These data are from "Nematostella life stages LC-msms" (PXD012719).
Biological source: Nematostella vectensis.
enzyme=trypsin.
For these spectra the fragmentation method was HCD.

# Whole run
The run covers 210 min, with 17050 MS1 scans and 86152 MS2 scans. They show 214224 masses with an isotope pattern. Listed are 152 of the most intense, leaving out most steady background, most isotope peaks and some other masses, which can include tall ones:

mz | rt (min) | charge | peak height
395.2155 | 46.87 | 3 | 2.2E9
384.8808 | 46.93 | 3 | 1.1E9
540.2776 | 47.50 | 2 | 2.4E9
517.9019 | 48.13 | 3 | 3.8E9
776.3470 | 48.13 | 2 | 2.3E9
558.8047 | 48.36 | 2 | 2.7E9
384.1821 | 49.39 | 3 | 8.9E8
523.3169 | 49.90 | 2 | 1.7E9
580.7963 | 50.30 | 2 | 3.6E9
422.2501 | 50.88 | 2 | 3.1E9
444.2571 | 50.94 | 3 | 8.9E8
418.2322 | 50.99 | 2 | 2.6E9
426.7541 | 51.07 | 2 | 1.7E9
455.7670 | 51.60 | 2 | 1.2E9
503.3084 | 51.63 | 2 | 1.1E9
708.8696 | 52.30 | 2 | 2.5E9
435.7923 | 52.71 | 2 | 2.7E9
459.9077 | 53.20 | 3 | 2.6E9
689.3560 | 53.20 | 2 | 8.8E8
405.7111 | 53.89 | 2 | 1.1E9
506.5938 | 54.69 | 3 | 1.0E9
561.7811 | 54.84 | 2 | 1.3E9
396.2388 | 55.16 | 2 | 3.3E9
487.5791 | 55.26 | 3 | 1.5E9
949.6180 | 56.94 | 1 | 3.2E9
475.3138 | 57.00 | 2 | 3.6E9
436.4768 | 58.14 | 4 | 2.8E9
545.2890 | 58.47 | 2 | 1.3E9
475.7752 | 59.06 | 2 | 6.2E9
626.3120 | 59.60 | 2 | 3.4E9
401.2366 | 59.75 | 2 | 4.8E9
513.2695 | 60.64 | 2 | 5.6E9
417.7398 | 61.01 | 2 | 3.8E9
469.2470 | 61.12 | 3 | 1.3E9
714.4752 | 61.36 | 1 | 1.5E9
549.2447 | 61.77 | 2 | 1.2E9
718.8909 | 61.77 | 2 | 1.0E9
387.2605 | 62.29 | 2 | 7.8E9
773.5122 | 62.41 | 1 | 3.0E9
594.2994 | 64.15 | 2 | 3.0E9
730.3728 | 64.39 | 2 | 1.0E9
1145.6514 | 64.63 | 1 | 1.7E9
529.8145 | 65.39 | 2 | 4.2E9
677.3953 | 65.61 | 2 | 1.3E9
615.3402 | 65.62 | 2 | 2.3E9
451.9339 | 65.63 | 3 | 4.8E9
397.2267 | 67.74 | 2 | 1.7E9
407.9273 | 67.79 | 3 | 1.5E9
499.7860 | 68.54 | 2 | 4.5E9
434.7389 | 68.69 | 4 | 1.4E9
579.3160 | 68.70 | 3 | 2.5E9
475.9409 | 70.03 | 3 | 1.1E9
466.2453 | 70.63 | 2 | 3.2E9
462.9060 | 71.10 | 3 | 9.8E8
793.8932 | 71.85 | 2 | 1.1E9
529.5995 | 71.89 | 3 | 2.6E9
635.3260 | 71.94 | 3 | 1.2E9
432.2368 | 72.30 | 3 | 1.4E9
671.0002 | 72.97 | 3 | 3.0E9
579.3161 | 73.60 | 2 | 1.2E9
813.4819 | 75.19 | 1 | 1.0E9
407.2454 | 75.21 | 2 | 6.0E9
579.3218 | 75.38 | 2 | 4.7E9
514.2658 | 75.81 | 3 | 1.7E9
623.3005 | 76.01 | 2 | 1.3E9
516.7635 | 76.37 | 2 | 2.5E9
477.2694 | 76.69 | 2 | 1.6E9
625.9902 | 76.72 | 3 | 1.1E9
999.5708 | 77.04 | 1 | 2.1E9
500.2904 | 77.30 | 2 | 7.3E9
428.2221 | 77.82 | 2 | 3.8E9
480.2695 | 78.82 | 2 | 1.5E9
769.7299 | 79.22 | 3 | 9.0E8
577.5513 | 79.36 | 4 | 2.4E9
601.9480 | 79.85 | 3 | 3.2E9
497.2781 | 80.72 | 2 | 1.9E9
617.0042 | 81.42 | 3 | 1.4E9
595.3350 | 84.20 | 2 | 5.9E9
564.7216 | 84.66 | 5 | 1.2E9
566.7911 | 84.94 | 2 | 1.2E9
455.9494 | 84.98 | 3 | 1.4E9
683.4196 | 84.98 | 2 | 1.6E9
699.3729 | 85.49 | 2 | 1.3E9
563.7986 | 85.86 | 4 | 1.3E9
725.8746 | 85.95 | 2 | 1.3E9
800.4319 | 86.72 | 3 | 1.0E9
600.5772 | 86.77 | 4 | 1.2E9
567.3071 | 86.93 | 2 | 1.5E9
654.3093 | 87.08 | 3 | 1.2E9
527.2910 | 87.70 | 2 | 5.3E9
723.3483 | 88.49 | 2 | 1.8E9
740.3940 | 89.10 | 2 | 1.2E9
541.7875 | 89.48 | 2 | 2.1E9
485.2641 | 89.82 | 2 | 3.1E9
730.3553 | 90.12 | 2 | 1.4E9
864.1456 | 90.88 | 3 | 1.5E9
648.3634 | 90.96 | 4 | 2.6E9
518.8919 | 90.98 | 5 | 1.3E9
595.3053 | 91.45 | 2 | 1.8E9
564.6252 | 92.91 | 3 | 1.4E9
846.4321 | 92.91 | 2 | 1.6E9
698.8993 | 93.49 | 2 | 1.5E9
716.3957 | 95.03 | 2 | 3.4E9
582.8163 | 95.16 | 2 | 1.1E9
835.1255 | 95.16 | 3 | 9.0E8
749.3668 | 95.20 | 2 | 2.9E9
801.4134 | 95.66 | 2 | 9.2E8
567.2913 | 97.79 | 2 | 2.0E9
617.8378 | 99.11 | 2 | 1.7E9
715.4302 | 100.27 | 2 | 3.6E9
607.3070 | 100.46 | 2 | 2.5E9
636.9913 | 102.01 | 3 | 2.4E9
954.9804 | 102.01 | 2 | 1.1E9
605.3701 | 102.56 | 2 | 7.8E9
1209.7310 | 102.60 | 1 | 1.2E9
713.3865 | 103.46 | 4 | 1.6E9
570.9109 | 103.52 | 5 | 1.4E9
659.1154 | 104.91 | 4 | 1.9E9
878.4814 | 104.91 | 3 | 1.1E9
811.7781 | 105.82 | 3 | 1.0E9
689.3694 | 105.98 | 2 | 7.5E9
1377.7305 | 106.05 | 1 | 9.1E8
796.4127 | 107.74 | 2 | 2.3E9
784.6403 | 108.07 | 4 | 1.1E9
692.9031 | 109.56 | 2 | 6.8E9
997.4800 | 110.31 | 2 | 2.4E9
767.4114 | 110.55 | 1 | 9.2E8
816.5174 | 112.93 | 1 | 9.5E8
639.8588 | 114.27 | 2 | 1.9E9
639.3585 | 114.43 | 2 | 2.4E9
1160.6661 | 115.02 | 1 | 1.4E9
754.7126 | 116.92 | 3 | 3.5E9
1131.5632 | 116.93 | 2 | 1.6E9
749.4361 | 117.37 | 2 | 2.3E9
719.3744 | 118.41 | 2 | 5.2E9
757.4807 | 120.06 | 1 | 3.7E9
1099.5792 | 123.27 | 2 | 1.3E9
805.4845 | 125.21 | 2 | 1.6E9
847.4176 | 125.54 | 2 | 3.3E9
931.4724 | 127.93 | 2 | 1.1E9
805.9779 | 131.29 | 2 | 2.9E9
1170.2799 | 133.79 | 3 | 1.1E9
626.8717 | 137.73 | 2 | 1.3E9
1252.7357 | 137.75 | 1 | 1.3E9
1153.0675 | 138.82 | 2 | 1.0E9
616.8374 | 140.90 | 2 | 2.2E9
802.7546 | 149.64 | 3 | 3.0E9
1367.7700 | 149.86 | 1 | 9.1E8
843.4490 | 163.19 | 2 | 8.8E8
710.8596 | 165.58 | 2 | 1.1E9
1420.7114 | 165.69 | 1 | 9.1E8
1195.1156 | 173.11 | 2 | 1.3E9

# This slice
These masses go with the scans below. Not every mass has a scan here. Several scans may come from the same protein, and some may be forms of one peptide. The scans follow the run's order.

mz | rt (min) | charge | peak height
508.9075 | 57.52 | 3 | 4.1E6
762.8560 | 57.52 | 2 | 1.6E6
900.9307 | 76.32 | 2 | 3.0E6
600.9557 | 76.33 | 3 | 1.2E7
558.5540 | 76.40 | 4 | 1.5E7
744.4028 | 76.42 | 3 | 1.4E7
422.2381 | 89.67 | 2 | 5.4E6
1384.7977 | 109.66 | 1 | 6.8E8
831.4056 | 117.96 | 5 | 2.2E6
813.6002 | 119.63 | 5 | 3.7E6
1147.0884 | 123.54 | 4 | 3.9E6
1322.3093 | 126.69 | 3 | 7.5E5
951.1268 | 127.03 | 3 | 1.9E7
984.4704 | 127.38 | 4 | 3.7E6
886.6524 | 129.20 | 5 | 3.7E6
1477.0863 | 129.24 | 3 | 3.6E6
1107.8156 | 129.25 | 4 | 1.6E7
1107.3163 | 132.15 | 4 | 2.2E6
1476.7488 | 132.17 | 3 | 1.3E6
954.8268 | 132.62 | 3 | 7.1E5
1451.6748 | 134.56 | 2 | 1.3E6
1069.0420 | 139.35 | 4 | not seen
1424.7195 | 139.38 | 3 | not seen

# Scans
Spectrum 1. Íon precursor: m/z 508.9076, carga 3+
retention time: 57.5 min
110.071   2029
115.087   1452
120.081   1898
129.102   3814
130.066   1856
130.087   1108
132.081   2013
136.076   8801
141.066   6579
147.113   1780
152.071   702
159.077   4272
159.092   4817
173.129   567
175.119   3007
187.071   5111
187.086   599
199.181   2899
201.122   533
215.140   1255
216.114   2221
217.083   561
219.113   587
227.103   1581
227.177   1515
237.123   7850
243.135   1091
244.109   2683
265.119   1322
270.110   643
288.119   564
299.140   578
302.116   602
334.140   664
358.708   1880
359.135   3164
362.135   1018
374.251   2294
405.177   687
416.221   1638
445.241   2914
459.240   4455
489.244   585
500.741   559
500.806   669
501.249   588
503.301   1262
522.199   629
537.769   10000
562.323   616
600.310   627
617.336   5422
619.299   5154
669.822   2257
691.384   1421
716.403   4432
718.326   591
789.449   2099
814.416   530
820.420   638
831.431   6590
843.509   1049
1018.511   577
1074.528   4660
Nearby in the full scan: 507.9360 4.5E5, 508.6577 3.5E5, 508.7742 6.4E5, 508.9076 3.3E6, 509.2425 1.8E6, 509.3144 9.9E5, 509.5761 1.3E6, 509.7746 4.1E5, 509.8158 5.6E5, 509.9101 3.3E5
Identified fragments: 129.102 y1-H2O; 130.087 y1-NH3; 136.076 imm(Y); 147.113 y1; 159.077 a2; 159.092 imm(W); 187.071 b2; 216.114 internal-GW-CO; 217.083 internal-DT; 237.123 internal-TY-CO; 244.109 internal-GW; 265.119 internal-TY; 270.110 b3-H2O; 288.119 b3; 302.116 internal-WD; 358.708 y6²⁺; 359.135 internal-GWD; 374.251 y3; 416.221 y7²⁺; 500.741 y8-NH3²⁺; 503.301 y4; 522.199 internal-YGWD; 537.769 y9²⁺; 600.310 y5-NH3; 617.336 y5; 619.299 y10²⁺; 669.822 y11²⁺; 716.403 y6; 718.326 y12-H2O²⁺; 814.416 y7-NH3; 831.431 y7; 1074.528 y9
Interpretation: ADTYGWDVNEARK
Match confidence: 99%
Runners-up: nothing close

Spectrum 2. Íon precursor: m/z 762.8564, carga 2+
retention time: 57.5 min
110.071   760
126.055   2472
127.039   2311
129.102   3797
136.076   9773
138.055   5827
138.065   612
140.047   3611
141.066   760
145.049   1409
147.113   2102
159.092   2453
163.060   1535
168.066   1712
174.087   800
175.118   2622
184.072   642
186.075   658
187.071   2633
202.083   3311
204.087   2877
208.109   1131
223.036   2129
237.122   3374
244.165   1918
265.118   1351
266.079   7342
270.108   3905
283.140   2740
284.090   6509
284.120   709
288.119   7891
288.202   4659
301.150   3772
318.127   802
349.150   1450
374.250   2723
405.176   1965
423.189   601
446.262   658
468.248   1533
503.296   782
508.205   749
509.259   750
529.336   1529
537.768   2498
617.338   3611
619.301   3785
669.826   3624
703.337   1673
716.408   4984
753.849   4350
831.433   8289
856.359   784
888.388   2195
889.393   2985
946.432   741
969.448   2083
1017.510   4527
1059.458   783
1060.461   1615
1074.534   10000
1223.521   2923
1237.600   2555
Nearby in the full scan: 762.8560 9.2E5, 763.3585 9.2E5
Same neutral mass as scan 1, at another charge and at about the same time. The peaks in common include that scan's y4, y5, y6, y7, y9, y9²⁺, y10²⁺ and y11²⁺.
Identified fragments: 129.102 y1-H2O; 136.076 imm(Y); 147.113 y1; 159.092 imm(W); 187.071 b2; 237.122 internal-TY-CO; 265.118 internal-TY; 270.108 b3-H2O; 288.119 b3; 374.250 y3; 503.296 y4; 508.205 b5; 509.259 y8²⁺; 537.768 y9²⁺; 617.338 y5; 619.301 y10²⁺; 669.826 y11²⁺; 716.408 y6; 753.849 p-H2O²⁺; 831.433 y7; 1017.510 y8; 1074.534 y9; 1237.600 y10
Interpretation: ADTYGWDVNEARK
Match confidence: 99%
Runners-up: nothing close

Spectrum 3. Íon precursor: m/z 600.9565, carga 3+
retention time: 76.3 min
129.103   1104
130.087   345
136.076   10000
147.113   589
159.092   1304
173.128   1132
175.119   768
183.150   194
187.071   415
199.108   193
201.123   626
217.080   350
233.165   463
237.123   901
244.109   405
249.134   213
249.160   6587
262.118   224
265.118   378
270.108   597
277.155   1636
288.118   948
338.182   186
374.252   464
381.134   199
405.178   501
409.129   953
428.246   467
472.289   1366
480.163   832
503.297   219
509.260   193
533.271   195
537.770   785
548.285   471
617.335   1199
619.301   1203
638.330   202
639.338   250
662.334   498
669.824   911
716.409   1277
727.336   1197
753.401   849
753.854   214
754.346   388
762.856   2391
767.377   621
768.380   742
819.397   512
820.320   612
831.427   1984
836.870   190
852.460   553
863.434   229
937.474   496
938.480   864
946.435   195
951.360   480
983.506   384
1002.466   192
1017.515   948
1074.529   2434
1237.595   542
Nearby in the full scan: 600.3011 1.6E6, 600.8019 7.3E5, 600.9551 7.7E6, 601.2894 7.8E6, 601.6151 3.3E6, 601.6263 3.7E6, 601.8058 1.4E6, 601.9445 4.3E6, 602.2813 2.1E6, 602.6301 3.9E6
Relative to scan 1, this peptide measures about 276.15 Da heavier. The peaks in common include that scan's y4, y5, y6, y7, y9, y9²⁺, y10²⁺ and y11²⁺.
Identified fragments: 129.103 y1-H2O; 130.087 y1-NH3; 136.076 imm(Y); 147.113 y1; 159.092 imm(W); 187.071 internal-AD; 217.080 internal-DT; 237.123 internal-TY-CO; 244.109 internal-GW; 249.160 a2; 265.118 internal-TY; 270.108 internal-ADT-H2O; 277.155 b2; 288.118 internal-ADT; 374.252 y3; 503.297 y4; 509.260 y8²⁺; 537.770 y9²⁺; 617.335 y5; 619.301 y10²⁺; 669.824 y11²⁺; 716.409 y6; 727.336 b6; 753.854 y13-H2O²⁺; 754.346 y13-NH3²⁺; 762.856 y13²⁺; 819.397 y14²⁺; 831.427 y7; 1017.515 y8; 1074.529 y9; 1237.595 y10
Interpretation: YLADTYGWDVNEARK
Match confidence: 99%
Runners-up: nothing close

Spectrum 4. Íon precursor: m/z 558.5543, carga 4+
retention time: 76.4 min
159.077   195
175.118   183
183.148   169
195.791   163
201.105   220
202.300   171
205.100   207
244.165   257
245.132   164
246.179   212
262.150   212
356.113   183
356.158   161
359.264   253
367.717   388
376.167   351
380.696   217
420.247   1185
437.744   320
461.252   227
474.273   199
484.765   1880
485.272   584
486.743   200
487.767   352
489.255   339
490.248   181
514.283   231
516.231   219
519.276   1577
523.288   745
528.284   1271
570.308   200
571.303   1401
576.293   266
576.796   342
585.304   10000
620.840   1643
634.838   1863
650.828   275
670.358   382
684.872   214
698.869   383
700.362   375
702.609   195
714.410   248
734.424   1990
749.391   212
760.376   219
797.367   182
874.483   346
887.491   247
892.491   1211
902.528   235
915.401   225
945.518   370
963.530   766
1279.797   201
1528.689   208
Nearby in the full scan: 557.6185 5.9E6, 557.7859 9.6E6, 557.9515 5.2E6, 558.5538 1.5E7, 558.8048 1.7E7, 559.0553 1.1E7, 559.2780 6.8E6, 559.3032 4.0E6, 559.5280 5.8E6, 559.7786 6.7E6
Identified fragments: 159.077 internal-GT; 246.179 y2; 359.264 y3; 367.717 y6²⁺; 376.167 internal-PMF; 420.247 b7²⁺; 437.744 y8-H2O²⁺; 484.765 b8²⁺; 489.255 internal-PMFI; 519.276 b9-H2O²⁺; 523.288 y10-NH3²⁺; 528.284 b9²⁺; 576.293 b10-H2O²⁺; 576.796 b10-NH3²⁺; 585.304 b10²⁺; 634.838 b11²⁺; 670.358 b12²⁺; 698.869 b13²⁺; 734.424 y6; 749.391 b14²⁺; 874.483 y8-H2O; 892.491 y8; 945.518 y9-H2O; 963.530 y9
Interpretation: RRGQVLEESNVAGTPMFIVK
Match confidence: 99%
Runners-up: nothing close

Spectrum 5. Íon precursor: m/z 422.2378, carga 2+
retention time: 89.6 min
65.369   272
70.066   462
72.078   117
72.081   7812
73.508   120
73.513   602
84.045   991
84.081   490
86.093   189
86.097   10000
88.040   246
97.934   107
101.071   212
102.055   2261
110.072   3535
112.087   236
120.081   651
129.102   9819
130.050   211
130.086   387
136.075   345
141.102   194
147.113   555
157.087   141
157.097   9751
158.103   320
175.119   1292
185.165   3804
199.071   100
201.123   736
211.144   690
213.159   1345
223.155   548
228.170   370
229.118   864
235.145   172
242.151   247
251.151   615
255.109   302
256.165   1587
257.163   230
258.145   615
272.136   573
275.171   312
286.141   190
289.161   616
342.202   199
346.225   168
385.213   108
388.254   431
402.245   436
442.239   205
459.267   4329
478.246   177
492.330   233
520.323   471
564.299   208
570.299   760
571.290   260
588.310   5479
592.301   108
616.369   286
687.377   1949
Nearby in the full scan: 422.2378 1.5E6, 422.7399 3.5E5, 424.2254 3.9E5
Identified fragments: 72.081 imm(V); 84.045 imm(E-H2O); 86.097 imm(L/I); 102.055 imm(E); 112.087 imm(R-NH3); 129.102 a1; 157.097 b1; 175.119 y1; 201.123 internal-VE-CO; 228.170 a2; 229.118 internal-VE; 256.165 b2; 272.136 y2-NH3; 286.141 internal-VEG; 289.161 y2; 402.245 y3; 442.239 y4-NH3; 459.267 y4; 570.299 y5-H2O; 588.310 y5; 687.377 y6
Interpretation: [+43.0058]-LVEGLNR
Match confidence: 85%
Runners-up: nothing close

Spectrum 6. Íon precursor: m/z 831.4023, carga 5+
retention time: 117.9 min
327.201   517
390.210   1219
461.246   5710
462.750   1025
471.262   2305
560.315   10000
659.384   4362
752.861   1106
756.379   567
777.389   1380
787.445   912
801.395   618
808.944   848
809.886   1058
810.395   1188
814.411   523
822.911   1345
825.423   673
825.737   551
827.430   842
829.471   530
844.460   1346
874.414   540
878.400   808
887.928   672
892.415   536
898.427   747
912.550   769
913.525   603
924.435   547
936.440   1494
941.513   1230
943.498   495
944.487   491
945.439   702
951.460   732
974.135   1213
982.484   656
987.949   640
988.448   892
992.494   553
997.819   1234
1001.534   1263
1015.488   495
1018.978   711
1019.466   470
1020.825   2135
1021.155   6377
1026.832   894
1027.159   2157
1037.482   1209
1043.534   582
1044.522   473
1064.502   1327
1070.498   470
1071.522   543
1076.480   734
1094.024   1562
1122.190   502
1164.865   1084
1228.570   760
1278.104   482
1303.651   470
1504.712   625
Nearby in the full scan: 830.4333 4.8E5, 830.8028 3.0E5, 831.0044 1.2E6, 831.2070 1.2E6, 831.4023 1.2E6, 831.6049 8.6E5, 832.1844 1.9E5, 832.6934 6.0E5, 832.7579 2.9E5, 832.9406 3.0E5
Identified fragments: 327.201 internal-QVV; 390.210 y3; 461.246 y4; 462.750 y9-NH3²⁺; 471.262 y9²⁺; 560.315 y5; 659.384 y6; 777.389 b8; 787.445 y7; 827.430 y8-NH3; 844.460 y8; 936.440 b25³⁺; 941.513 y9; 974.135 b26³⁺; 982.484 y19²⁺; 987.949 b17²⁺; 988.448 b17²⁺ M+1; 997.819 b27³⁺; 1026.832 b28³⁺; 1027.159 b28³⁺ M+1; 1037.482 b18²⁺; 1070.498 b29³⁺; 1094.024 b19²⁺; 1228.570 b22²⁺; 1278.104 b23²⁺
Interpretation: SKTGGQAFPQC[+57.0215]VFDHWQVLPGDVHDLASMPGQVVANTR via the M+3 peak
Match confidence: 90%
Runners-up: nothing close

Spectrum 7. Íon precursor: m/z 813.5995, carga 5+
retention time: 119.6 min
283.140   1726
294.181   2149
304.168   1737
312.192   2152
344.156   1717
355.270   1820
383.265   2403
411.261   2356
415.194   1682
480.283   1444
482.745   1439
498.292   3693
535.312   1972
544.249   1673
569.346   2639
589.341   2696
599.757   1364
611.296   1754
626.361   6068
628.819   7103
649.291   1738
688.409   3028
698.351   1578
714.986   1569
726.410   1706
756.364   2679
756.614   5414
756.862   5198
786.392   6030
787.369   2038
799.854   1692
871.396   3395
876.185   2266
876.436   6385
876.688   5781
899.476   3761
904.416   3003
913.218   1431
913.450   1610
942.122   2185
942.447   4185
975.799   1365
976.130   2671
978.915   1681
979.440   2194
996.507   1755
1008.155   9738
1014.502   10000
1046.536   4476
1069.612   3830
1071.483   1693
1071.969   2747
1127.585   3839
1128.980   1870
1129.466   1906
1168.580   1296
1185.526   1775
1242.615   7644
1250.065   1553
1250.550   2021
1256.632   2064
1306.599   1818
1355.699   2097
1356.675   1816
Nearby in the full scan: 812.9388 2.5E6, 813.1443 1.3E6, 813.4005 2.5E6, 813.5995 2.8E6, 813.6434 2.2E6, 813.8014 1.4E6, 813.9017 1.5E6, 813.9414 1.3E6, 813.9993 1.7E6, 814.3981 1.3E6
Identified fragments: 344.156 b4; 415.194 b5; 535.312 y10²⁺; 544.249 b6-H2O; 589.341 y5; 688.409 y6; 787.369 b8; 1046.536 y20²⁺; 1069.612 y10
Interpretation: TGGQAFPQC[+57.0215]VFDHWQVLPGDVHDLASMPGQVVANTRK via the M+1 peak
Match confidence: 55%
Runners-up: nothing close

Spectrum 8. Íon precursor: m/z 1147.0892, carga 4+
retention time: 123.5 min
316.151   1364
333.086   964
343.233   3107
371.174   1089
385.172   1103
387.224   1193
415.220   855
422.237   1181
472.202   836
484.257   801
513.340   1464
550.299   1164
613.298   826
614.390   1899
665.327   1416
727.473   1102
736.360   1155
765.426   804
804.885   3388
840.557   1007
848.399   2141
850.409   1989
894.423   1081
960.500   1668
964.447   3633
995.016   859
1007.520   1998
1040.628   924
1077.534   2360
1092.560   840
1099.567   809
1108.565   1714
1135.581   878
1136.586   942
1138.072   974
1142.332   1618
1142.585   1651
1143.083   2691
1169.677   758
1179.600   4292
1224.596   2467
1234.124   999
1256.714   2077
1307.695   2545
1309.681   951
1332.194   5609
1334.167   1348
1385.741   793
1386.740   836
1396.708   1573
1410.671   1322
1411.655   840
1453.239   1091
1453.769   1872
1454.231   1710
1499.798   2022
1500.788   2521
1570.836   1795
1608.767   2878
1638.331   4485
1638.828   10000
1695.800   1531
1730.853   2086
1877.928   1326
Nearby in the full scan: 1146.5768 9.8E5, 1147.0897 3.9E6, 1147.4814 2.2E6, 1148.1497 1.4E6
Identified fragments: 316.151 internal-SVE; 371.174 internal-PC[+57.0215]L; 385.172 internal-PESA; 484.257 internal-PC[+57.0215]LL; 613.298 internal-PC[+57.0215]LLE; 894.423 b7; 960.500 b16²⁺; 995.016 y18²⁺; 1007.520 b8; 1092.560 y29³⁺; 1108.565 b9; 1179.600 b10; 1234.124 y22²⁺; 1307.695 b11; 1332.194 y24²⁺; 1386.740 b12-H2O; 1396.708 y25²⁺; 1453.239 y26²⁺; 1500.788 y27-H2O²⁺; 1570.836 y15-NH3; 1638.331 y29²⁺; 1638.828 y29²⁺ M+1; 1730.853 y16-NH3
Interpretation: RVLYAC[+57.0215]MLTAKPC[+57.0215]LLEPVYSVEIQC[+57.0215]PESAVGGIYGVLNRR via the M+3 peak
Match confidence: 90%
Runners-up: nothing close

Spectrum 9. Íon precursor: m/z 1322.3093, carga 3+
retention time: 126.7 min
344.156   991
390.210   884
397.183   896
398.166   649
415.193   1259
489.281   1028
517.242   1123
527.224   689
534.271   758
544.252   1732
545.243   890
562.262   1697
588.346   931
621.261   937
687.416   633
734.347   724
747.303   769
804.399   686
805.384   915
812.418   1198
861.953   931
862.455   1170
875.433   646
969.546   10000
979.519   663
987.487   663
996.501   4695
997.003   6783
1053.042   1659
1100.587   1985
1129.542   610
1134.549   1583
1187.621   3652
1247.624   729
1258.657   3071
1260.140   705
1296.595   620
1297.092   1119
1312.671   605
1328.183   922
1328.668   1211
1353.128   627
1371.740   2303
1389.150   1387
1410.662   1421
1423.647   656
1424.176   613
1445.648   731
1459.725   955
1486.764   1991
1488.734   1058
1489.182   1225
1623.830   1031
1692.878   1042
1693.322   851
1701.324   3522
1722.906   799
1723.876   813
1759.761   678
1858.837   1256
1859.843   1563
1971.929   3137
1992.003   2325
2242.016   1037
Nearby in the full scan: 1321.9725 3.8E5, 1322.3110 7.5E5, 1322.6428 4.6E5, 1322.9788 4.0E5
Identified fragments: nothing assigned
Interpretation: no peptide assigned

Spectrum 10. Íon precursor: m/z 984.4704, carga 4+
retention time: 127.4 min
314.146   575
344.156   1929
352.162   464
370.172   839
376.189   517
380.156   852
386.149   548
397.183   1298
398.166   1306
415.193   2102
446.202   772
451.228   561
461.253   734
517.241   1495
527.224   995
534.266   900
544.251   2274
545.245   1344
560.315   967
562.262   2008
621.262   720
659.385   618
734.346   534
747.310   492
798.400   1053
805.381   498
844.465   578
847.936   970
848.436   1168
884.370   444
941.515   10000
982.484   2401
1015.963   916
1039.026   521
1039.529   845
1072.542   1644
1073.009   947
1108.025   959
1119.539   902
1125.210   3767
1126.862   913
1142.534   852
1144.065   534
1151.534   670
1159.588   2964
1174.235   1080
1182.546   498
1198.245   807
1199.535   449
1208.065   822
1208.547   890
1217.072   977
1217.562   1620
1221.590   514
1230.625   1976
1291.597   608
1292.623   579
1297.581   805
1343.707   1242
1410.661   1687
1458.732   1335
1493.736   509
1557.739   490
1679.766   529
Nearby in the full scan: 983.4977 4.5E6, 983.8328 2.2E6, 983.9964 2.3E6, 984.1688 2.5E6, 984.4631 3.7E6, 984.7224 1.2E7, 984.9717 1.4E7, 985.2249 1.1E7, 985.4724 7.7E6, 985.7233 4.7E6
Identified fragments: 314.146 internal-GGQA; 344.156 b4; 352.162 internal-DVH; 386.149 internal-PQC[+57.0215]; 397.183 b5-H2O; 398.166 b5-NH3; 415.193 b5; 534.266 a6; 544.251 b6-H2O; 560.315 y5; 562.262 b6; 621.262 internal-PGDVHD; 659.385 y6; 747.310 internal-PQC[+57.0215]VFD; 798.400 y15²⁺; 844.465 y8; 847.936 y16²⁺; 848.436 y16²⁺ M+1; 941.515 y9; 982.484 y19²⁺; 1039.026 y20²⁺; 1039.529 y20²⁺ M+1; 1125.210 y30³⁺; 1159.588 y11; 1174.235 y31³⁺; 1230.625 y12; 1343.707 y13; 1458.732 y14; 1679.766 b31-NH3²⁺
Interpretation: TGGQAFPQC[+57.0215]VFDHWQVLPGDVHDLASMPGQVVANTR
Match confidence: 99%
Runners-up: nothing close

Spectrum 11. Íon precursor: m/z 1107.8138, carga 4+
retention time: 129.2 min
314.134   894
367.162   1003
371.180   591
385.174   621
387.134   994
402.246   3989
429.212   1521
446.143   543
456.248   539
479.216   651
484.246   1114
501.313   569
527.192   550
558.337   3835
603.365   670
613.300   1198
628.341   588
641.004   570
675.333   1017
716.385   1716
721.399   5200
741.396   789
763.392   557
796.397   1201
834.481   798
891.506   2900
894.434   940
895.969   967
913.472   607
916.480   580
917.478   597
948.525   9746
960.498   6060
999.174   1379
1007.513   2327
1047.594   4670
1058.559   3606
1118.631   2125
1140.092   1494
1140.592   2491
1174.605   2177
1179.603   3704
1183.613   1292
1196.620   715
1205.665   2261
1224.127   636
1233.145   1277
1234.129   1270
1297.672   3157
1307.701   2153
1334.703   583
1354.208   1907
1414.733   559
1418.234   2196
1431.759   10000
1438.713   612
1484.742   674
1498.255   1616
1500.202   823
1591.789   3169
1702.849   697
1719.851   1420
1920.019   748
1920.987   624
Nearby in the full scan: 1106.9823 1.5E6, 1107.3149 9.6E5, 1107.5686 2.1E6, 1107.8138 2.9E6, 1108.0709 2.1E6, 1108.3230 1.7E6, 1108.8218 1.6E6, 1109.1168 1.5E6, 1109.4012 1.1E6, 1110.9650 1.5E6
Identified fragments: 314.134 internal-PES; 385.174 internal-PESA; 387.134 internal-C[+57.0215]PE; 402.246 y3; 479.216 internal-YSVE; 501.313 y4; 558.337 y5; 603.365 b5; 613.300 internal-PC[+57.0215]LLE; 675.333 internal-PVYSVE; 716.385 y14²⁺; 721.399 y6; 763.392 b6; 796.397 y15²⁺; 834.481 y7; 891.506 y8; 894.434 b7; 895.969 b15²⁺; 948.525 y9; 960.498 b16²⁺; 999.174 b25³⁺; 1007.513 b8; 1047.594 y10; 1058.559 b18²⁺; 1118.631 y11; 1140.092 b19²⁺; 1140.592 y31³⁺; 1174.605 b20-H2O²⁺; 1179.603 b10; 1183.613 b20²⁺; 1205.665 y12; 1224.127 b21-H2O²⁺; 1233.145 b21²⁺; 1297.672 b22²⁺; 1307.701 b11; 1334.703 y13; 1354.208 b23²⁺; 1414.733 y14-NH3; 1418.234 b24²⁺; 1431.759 y14; 1498.255 b25²⁺; 1591.789 y15; 1719.851 y16
Interpretation: RVLYAC[+57.0215]MLTAKPC[+57.0215]LLEPVYSVEIQC[+57.0215]PESAVGGIYGVLNR via the M+2 peak
Match confidence: 99%
Runners-up: nothing close

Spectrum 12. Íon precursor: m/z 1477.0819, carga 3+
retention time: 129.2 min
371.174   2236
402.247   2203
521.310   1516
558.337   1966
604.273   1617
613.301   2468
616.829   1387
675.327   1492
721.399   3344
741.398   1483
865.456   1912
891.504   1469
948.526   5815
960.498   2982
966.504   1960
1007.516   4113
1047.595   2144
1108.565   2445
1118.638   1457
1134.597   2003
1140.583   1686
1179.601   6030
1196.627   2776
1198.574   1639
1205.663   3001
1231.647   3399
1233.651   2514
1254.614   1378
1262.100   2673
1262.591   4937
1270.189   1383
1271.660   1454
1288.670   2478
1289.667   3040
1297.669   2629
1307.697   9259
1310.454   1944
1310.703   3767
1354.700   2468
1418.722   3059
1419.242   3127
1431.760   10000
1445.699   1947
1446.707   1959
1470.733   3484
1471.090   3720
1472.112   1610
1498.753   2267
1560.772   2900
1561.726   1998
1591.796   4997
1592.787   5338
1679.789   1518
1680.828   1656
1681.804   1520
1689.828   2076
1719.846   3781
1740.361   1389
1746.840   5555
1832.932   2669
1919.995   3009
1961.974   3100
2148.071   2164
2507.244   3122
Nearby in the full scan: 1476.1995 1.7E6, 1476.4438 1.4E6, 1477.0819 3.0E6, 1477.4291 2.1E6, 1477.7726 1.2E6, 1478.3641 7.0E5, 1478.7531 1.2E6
Identified fragments: 371.174 internal-PC[+57.0215]L; 402.247 y3; 558.337 y5; 613.301 internal-PC[+57.0215]LLE; 721.399 y6; 891.504 y8; 948.526 y9; 960.498 b16²⁺; 1007.516 b8; 1047.595 y10; 1108.565 b9; 1118.638 y11; 1179.601 b10; 1205.663 y12; 1297.669 b22²⁺; 1307.697 b11; 1418.722 b24²⁺; 1431.760 y14; 1470.733 p-NH3³⁺; 1498.753 b25²⁺; 1560.772 y28²⁺; 1591.796 y15; 1592.787 y15 M+1; 1740.361 b30²⁺; 1832.932 y33²⁺; 1919.995 b16
Interpretation: RVLYAC[+57.0215]MLTAKPC[+57.0215]LLEPVYSVEIQ[+0.9840]C[+57.0215]PESAVGGIYGVLNR via the M+2 peak
Match confidence: 70%
Runners-up: RVLYAC[+57.0215]MLTAKPC[+57.0215]LLEPVYSVEIQC[+57.0215]PESAVGGIYGVLNR via the M+3 peak [20%]

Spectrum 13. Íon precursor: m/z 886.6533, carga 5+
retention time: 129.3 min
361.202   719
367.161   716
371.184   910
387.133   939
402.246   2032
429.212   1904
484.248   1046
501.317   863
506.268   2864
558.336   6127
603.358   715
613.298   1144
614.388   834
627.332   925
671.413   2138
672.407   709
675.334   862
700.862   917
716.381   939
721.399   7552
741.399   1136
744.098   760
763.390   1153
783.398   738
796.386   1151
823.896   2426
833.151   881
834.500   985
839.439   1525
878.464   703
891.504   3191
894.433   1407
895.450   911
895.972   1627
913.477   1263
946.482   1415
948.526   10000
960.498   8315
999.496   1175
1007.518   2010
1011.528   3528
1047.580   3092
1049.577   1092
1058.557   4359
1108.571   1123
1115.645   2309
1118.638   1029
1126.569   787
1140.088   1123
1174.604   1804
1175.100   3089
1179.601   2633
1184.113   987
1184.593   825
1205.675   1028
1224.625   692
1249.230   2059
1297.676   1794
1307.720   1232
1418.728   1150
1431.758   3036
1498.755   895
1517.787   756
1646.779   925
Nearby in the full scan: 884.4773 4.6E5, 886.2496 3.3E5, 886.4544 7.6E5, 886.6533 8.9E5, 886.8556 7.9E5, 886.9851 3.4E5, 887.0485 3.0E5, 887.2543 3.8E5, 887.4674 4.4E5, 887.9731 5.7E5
Identified fragments: 361.202 y6²⁺; 387.133 internal-Q[+0.9840]C[+57.0215]P; 402.246 y3; 501.317 y4; 558.336 y5; 603.358 b5; 613.298 internal-PC[+57.0215]LLE; 675.334 internal-PVYSVE; 716.381 y14²⁺; 721.399 y6; 763.390 b6; 796.386 y15²⁺; 839.439 b14²⁺; 891.504 y8; 894.433 b7; 895.972 b15²⁺; 948.526 y9; 960.498 b16²⁺; 999.496 b25³⁺; 1007.518 b8; 1047.580 y10; 1058.557 b18²⁺; 1108.571 b9; 1118.638 y11; 1140.088 b19²⁺; 1174.604 b20-H2O²⁺; 1175.100 b20-NH3²⁺; 1179.601 b10; 1205.675 y12; 1224.625 b21-NH3²⁺; 1297.676 b22²⁺; 1307.720 b11; 1418.728 b24²⁺; 1431.758 y14; 1498.755 b25²⁺; 1646.779 b28-NH3²⁺
Interpretation: RVLYAC[+57.0215]MLTAKPC[+57.0215]LLEPVYSVEIQ[+0.9840]C[+57.0215]PESAVGGIYGVLNR via the M+2 peak
Match confidence: 65%
Runners-up: RVLYAC[+57.0215]MLTAKPC[+57.0215]LLEPVYSVEIQC[+57.0215]PESAVGGIYGVLNR via the M+3 peak [25%]

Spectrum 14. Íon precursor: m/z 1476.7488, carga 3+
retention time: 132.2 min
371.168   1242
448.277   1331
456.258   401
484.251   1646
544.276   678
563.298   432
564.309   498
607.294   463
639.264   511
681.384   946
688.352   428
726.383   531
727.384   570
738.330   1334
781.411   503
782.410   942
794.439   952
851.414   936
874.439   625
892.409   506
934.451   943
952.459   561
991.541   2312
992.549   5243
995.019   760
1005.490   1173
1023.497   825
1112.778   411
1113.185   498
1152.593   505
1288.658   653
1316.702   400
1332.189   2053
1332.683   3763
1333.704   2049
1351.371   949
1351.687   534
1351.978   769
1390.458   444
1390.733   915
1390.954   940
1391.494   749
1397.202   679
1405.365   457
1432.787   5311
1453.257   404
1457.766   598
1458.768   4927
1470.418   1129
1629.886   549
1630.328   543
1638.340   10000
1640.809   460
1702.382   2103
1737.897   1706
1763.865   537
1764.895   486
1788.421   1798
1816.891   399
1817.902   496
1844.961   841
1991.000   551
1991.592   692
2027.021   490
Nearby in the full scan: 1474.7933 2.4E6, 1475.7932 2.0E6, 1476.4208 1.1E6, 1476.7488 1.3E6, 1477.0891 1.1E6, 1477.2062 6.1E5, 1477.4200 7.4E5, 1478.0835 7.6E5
Identified fragments: 607.294 b5; 681.384 y13²⁺; 738.330 b6; 794.439 y15²⁺; 851.414 b7; 874.439 y16²⁺; 934.451 b8-H2O; 952.459 b8; 995.019 y18²⁺; 1005.490 b9-H2O; 1023.497 b9; 1152.593 y21²⁺; 1332.189 y24²⁺; 1332.683 y24²⁺ M+1; 1405.365 y37³⁺; 1453.257 y26²⁺; 1470.418 p-NH3³⁺; 1638.340 y29²⁺; 1702.382 y30²⁺; 1737.897 y31²⁺; 1763.865 b15; 1788.421 y32²⁺; 1844.961 y33²⁺
Interpretation: VLYAC[+57.0215]MLTAKPC[+57.0215]LLEPVYSVEIQC[+57.0215]PESAVGGIYGVLNRR via the M+2 peak
Match confidence: 90%
Runners-up: nothing close

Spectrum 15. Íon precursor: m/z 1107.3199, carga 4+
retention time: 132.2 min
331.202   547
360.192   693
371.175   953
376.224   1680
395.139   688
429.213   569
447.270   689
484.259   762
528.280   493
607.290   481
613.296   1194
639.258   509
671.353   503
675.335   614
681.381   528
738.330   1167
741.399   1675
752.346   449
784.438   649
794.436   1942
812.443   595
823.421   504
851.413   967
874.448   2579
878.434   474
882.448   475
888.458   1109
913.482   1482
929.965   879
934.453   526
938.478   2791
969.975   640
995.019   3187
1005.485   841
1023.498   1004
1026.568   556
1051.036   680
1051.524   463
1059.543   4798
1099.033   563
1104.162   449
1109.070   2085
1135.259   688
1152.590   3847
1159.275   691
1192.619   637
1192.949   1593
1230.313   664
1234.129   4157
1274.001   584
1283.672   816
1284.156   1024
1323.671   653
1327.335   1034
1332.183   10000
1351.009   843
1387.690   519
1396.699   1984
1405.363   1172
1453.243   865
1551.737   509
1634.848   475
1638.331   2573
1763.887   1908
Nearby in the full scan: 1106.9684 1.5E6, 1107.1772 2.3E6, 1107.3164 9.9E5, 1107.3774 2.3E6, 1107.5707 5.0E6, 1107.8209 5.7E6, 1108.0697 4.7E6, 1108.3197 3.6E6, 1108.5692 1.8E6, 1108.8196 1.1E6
Identified fragments: 360.192 internal-PVY; 371.175 internal-PC[+57.0215]L; 376.224 b3; 395.139 internal-YAC[+57.0215]; 484.259 internal-PC[+57.0215]LL; 607.290 b5; 613.296 internal-PC[+57.0215]LLE; 675.335 internal-PVYSVE; 681.381 y13²⁺; 738.330 b6; 794.436 y15²⁺; 823.421 a7; 851.413 b7; 874.448 y16²⁺; 882.448 b15²⁺; 888.458 y24³⁺; 929.965 y17-NH3²⁺; 934.453 b8-H2O; 938.478 y17²⁺; 995.019 y18²⁺; 1005.485 b9-H2O; 1023.498 b9; 1051.036 y19-NH3²⁺; 1059.543 y19²⁺; 1109.070 y20²⁺; 1135.259 y30³⁺; 1152.590 y21²⁺; 1192.619 y32³⁺; 1192.949 y32³⁺ M+1; 1230.313 y33³⁺; 1234.129 y22²⁺; 1274.001 y34³⁺; 1323.671 y24-NH3²⁺; 1327.335 y35³⁺; 1332.183 y24²⁺; 1351.009 y36³⁺; 1387.690 y25-H2O²⁺; 1396.699 y25²⁺; 1405.363 y37³⁺; 1453.243 y26²⁺; 1634.848 b14; 1638.331 y29²⁺; 1763.887 b15
Interpretation: VLYAC[+57.0215]MLTAKPC[+57.0215]LLEPVYSVEIQC[+57.0215]PESAVGGIYGVLNRR
Match confidence: 99%
Runners-up: nothing close

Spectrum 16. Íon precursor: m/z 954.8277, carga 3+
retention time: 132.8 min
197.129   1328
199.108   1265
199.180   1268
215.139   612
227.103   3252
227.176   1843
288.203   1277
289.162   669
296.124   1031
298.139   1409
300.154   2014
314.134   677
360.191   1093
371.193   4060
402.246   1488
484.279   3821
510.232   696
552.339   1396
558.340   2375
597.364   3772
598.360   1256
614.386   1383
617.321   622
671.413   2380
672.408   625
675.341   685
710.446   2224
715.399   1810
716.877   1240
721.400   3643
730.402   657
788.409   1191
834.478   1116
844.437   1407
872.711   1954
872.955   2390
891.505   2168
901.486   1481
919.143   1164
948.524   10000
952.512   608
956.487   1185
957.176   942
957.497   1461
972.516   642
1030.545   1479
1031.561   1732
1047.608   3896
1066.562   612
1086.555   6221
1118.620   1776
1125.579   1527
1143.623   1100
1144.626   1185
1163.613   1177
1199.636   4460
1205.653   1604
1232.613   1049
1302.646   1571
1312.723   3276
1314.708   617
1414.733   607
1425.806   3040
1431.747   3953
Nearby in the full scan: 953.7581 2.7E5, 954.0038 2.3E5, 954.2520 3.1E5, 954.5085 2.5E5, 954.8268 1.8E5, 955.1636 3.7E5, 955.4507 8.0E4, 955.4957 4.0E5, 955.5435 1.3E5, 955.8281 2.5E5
Identified fragments: 199.180 a2; 227.176 b2; 289.162 y2; 296.124 internal-PES-H2O; 314.134 internal-PES; 360.191 internal-PVY; 371.193 internal-EIQ; 402.246 y3; 484.279 y4-NH3; 552.339 b5; 558.340 y5; 715.399 b6; 721.400 y6; 834.478 y7; 891.505 y8; 901.486 b8; 948.524 y9; 1030.545 b9; 1047.608 y10; 1118.620 y11; 1143.623 b10; 1144.626 b10 M+1; 1205.653 y12; 1414.733 y14-NH3; 1431.747 b12
Interpretation: LLEPVYSVEIQC[+57.0215]PESAVGGIYGVLNR
Match confidence: 99%
Runners-up: nothing close

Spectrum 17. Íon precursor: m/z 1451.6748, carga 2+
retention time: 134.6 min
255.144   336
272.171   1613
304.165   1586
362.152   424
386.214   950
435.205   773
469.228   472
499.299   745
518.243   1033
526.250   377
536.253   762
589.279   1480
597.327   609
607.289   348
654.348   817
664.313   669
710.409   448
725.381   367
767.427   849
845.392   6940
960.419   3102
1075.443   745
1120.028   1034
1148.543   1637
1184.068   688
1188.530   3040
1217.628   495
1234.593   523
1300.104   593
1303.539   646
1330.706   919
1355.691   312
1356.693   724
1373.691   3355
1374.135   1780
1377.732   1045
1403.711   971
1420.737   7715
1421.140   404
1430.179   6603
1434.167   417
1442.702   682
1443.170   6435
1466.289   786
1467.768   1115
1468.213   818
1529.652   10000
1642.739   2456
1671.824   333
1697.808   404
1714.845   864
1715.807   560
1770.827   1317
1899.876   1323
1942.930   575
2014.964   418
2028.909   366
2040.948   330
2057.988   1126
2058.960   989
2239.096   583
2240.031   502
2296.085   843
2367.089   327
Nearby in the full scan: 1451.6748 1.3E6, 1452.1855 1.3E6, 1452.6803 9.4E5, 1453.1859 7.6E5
Identified fragments: 255.144 y2-NH3; 272.171 y2; 304.165 b2; 386.214 y3; 435.205 b3; 469.228 internal-PLEE; 499.299 y4; 518.243 b4-H2O; 536.253 b4; 589.279 b5-H2O; 597.327 internal-PLEEK; 607.289 b5; 664.313 b6; 710.409 internal-PLEEKL; 845.392 y7; 960.419 y8; 1075.443 y9; 1120.028 y19²⁺; 1148.543 y20²⁺; 1184.068 y21²⁺; 1188.530 y10; 1234.593 y22²⁺; 1300.104 y23²⁺; 1355.691 b12-H2O; 1356.693 b12-NH3; 1443.170 p-NH3²⁺; 1529.652 y13; 1642.739 y14; 1697.808 b15-NH3; 1714.845 b15; 1770.827 y15; 1899.876 y16; 1942.930 b17; 2028.909 y17; 2040.948 b18-NH3; 2057.988 b18; 2296.085 y20; 2367.089 y21
Interpretation: [+43.0058]-LFMTAGPLEEKLPEDIDDGC[+57.0215]EINPR
Match confidence: 55%
Runners-up: nothing close

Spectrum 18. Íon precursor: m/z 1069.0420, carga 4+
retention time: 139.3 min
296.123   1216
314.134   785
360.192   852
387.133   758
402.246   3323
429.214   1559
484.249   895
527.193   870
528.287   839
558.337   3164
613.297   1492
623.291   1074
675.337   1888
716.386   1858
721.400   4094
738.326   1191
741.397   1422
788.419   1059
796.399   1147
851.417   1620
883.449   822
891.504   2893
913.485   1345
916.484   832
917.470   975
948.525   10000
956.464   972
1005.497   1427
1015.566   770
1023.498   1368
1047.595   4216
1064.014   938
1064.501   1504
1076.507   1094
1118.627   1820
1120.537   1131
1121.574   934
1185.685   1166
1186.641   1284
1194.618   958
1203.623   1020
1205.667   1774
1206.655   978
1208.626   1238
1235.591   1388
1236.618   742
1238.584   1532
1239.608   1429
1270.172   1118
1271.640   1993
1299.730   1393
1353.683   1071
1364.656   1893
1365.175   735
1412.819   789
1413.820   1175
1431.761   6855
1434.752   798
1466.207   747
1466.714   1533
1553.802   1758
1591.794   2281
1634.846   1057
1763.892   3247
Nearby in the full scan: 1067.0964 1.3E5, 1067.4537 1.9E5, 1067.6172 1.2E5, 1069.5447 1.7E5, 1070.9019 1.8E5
Identified fragments: 296.123 internal-PES-H2O; 314.134 internal-PES; 360.192 internal-PVY; 387.133 internal-C[+57.0215]PE; 402.246 y3; 558.337 y5; 675.337 internal-PVYSVE; 716.386 y14²⁺; 721.400 y6; 738.326 b6; 796.399 y15²⁺; 851.417 b7; 891.504 y8; 948.525 y9; 1005.497 b9-H2O; 1023.498 b9; 1047.595 y10; 1118.627 y11; 1205.667 y12; 1431.761 y14; 1591.794 y15; 1634.846 b14; 1763.892 b15
Interpretation: VLYAC[+57.0215]MLTAKPC[+57.0215]LLEPVYSVEIQC[+57.0215]PESAVGGIYGVLNR via the M+3 peak
Match confidence: 85%
Runners-up: nothing close

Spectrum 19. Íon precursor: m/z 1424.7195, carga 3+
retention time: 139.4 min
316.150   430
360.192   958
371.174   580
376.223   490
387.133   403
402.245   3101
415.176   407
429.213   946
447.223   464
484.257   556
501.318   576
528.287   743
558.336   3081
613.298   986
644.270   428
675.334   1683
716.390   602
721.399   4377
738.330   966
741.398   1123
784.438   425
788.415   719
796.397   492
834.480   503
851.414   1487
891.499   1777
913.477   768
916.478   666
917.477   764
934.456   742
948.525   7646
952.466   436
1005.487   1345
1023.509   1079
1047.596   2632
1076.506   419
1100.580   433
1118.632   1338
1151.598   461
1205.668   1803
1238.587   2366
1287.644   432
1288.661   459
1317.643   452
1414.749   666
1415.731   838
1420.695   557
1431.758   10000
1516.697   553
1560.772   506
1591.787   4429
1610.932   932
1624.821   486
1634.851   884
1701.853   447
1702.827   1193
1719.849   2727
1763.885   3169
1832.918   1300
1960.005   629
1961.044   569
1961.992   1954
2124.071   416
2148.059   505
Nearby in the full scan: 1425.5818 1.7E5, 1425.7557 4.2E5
Identified fragments: 316.150 internal-SVE; 360.192 internal-PVY; 371.174 internal-PC[+57.0215]L; 376.223 b3; 387.133 internal-C[+57.0215]PE; 402.245 y3; 447.223 internal-PVYS; 484.257 internal-PC[+57.0215]LL; 501.318 y4; 558.336 y5; 613.298 internal-PC[+57.0215]LLE; 675.334 internal-PVYSVE; 716.390 y14²⁺; 721.399 y6; 738.330 b6; 796.397 y15²⁺; 834.480 y7; 851.414 b7; 891.499 y8; 934.456 b8-H2O; 948.525 y9; 952.466 b8; 1005.487 b9-H2O; 1023.509 b9; 1047.596 y10; 1118.632 y11; 1151.598 b10; 1205.668 y12; 1431.758 y14; 1591.787 y15; 1634.851 b14; 1701.853 y16-H2O; 1702.827 y16-NH3; 1719.849 y16; 1763.885 b15; 1832.918 y17; 1960.005 b17; 1961.992 y18; 2148.059 y20
Interpretation: VLYAC[+57.0215]MLTAKPC[+57.0215]LLEPVYSVEIQC[+57.0215]PESAVGGIYGVLNR via the M+2 peak
Match confidence: 95%
Runners-up: nothing close

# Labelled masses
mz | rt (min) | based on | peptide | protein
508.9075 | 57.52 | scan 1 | ADTYGWDVNEARK | Tr-type G domain-containing protein (A7RSB9)
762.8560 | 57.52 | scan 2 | ADTYGWDVNEARK | Tr-type G domain-containing protein (A7RSB9)
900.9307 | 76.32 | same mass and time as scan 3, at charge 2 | YLADTYGWDVNEARK | Tr-type G domain-containing protein (A7RSB9)
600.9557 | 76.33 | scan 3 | YLADTYGWDVNEARK | Tr-type G domain-containing protein (A7RSB9)
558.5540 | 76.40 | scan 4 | RRGQVLEESNVAGTPMFIVK | Tr-type G domain-containing protein (A7RSB9)
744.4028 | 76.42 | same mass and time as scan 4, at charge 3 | RRGQVLEESNVAGTPMFIVK | Tr-type G domain-containing protein (A7RSB9)
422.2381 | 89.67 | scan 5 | [+43.0058]-LVEGLNR | Tr-type G domain-containing protein (A7RSB9)
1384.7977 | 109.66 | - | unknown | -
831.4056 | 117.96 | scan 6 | SKTGGQAFPQC[+57.0215]VFDHWQVLPGDVHDLASMPGQVVANTR via the M+3 peak | Tr-type G domain-containing protein (A7RSB9)
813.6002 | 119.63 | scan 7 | TGGQAFPQC[+57.0215]VFDHWQVLPGDVHDLASMPGQVVANTRK via the M+1 peak (uncertain) | Tr-type G domain-containing protein (A7RSB9), if the peptide is right
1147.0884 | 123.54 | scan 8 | RVLYAC[+57.0215]MLTAKPC[+57.0215]LLEPVYSVEIQC[+57.0215]PESAVGGIYGVLNRR via the M+3 peak | Tr-type G domain-containing protein (A7RSB9)
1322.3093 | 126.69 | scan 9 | unknown | -
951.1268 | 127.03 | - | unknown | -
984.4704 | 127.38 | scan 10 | TGGQAFPQC[+57.0215]VFDHWQVLPGDVHDLASMPGQVVANTR | Tr-type G domain-containing protein (A7RSB9)
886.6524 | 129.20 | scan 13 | RVLYAC[+57.0215]MLTAKPC[+57.0215]LLEPVYSVEIQ[+0.9840]C[+57.0215]PESAVGGIYGVLNR via the M+2 peak (uncertain) | Tr-type G domain-containing protein (A7RSB9)
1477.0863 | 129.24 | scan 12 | RVLYAC[+57.0215]MLTAKPC[+57.0215]LLEPVYSVEIQ[+0.9840]C[+57.0215]PESAVGGIYGVLNR via the M+2 peak (uncertain) | Tr-type G domain-containing protein (A7RSB9)
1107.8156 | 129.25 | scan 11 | RVLYAC[+57.0215]MLTAKPC[+57.0215]LLEPVYSVEIQC[+57.0215]PESAVGGIYGVLNR via the M+2 peak | Tr-type G domain-containing protein (A7RSB9)
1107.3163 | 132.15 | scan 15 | VLYAC[+57.0215]MLTAKPC[+57.0215]LLEPVYSVEIQC[+57.0215]PESAVGGIYGVLNRR | Tr-type G domain-containing protein (A7RSB9)
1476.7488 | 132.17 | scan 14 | VLYAC[+57.0215]MLTAKPC[+57.0215]LLEPVYSVEIQC[+57.0215]PESAVGGIYGVLNRR via the M+2 peak | Tr-type G domain-containing protein (A7RSB9)
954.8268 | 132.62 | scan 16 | LLEPVYSVEIQC[+57.0215]PESAVGGIYGVLNR | Tr-type G domain-containing protein (A7RSB9)
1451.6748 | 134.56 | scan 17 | [+43.0058]-LFMTAGPLEEKLPEDIDDGC[+57.0215]EINPR (uncertain) | Tr-type G domain-containing protein (A7RSB9), if the peptide is right
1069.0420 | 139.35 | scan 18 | VLYAC[+57.0215]MLTAKPC[+57.0215]LLEPVYSVEIQC[+57.0215]PESAVGGIYGVLNR via the M+3 peak | Tr-type G domain-containing protein (A7RSB9)
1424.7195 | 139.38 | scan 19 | VLYAC[+57.0215]MLTAKPC[+57.0215]LLEPVYSVEIQC[+57.0215]PESAVGGIYGVLNR via the M+2 peak | Tr-type G domain-containing protein (A7RSB9)

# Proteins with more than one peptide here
- Scans 1, 2, 3, 4, 5, 6, 8, 10, 11, 12, 13, 14, 15, 16, 18 and 19: 11 peptides of Tr-type G domain-containing protein (NEMVEDRAFT_v1g162182, A7RSB9). These scans cover residues 492-498, 607-621, 700-758 and 775-812 of its 831 residues. Scans 7 and 17 may belong here too.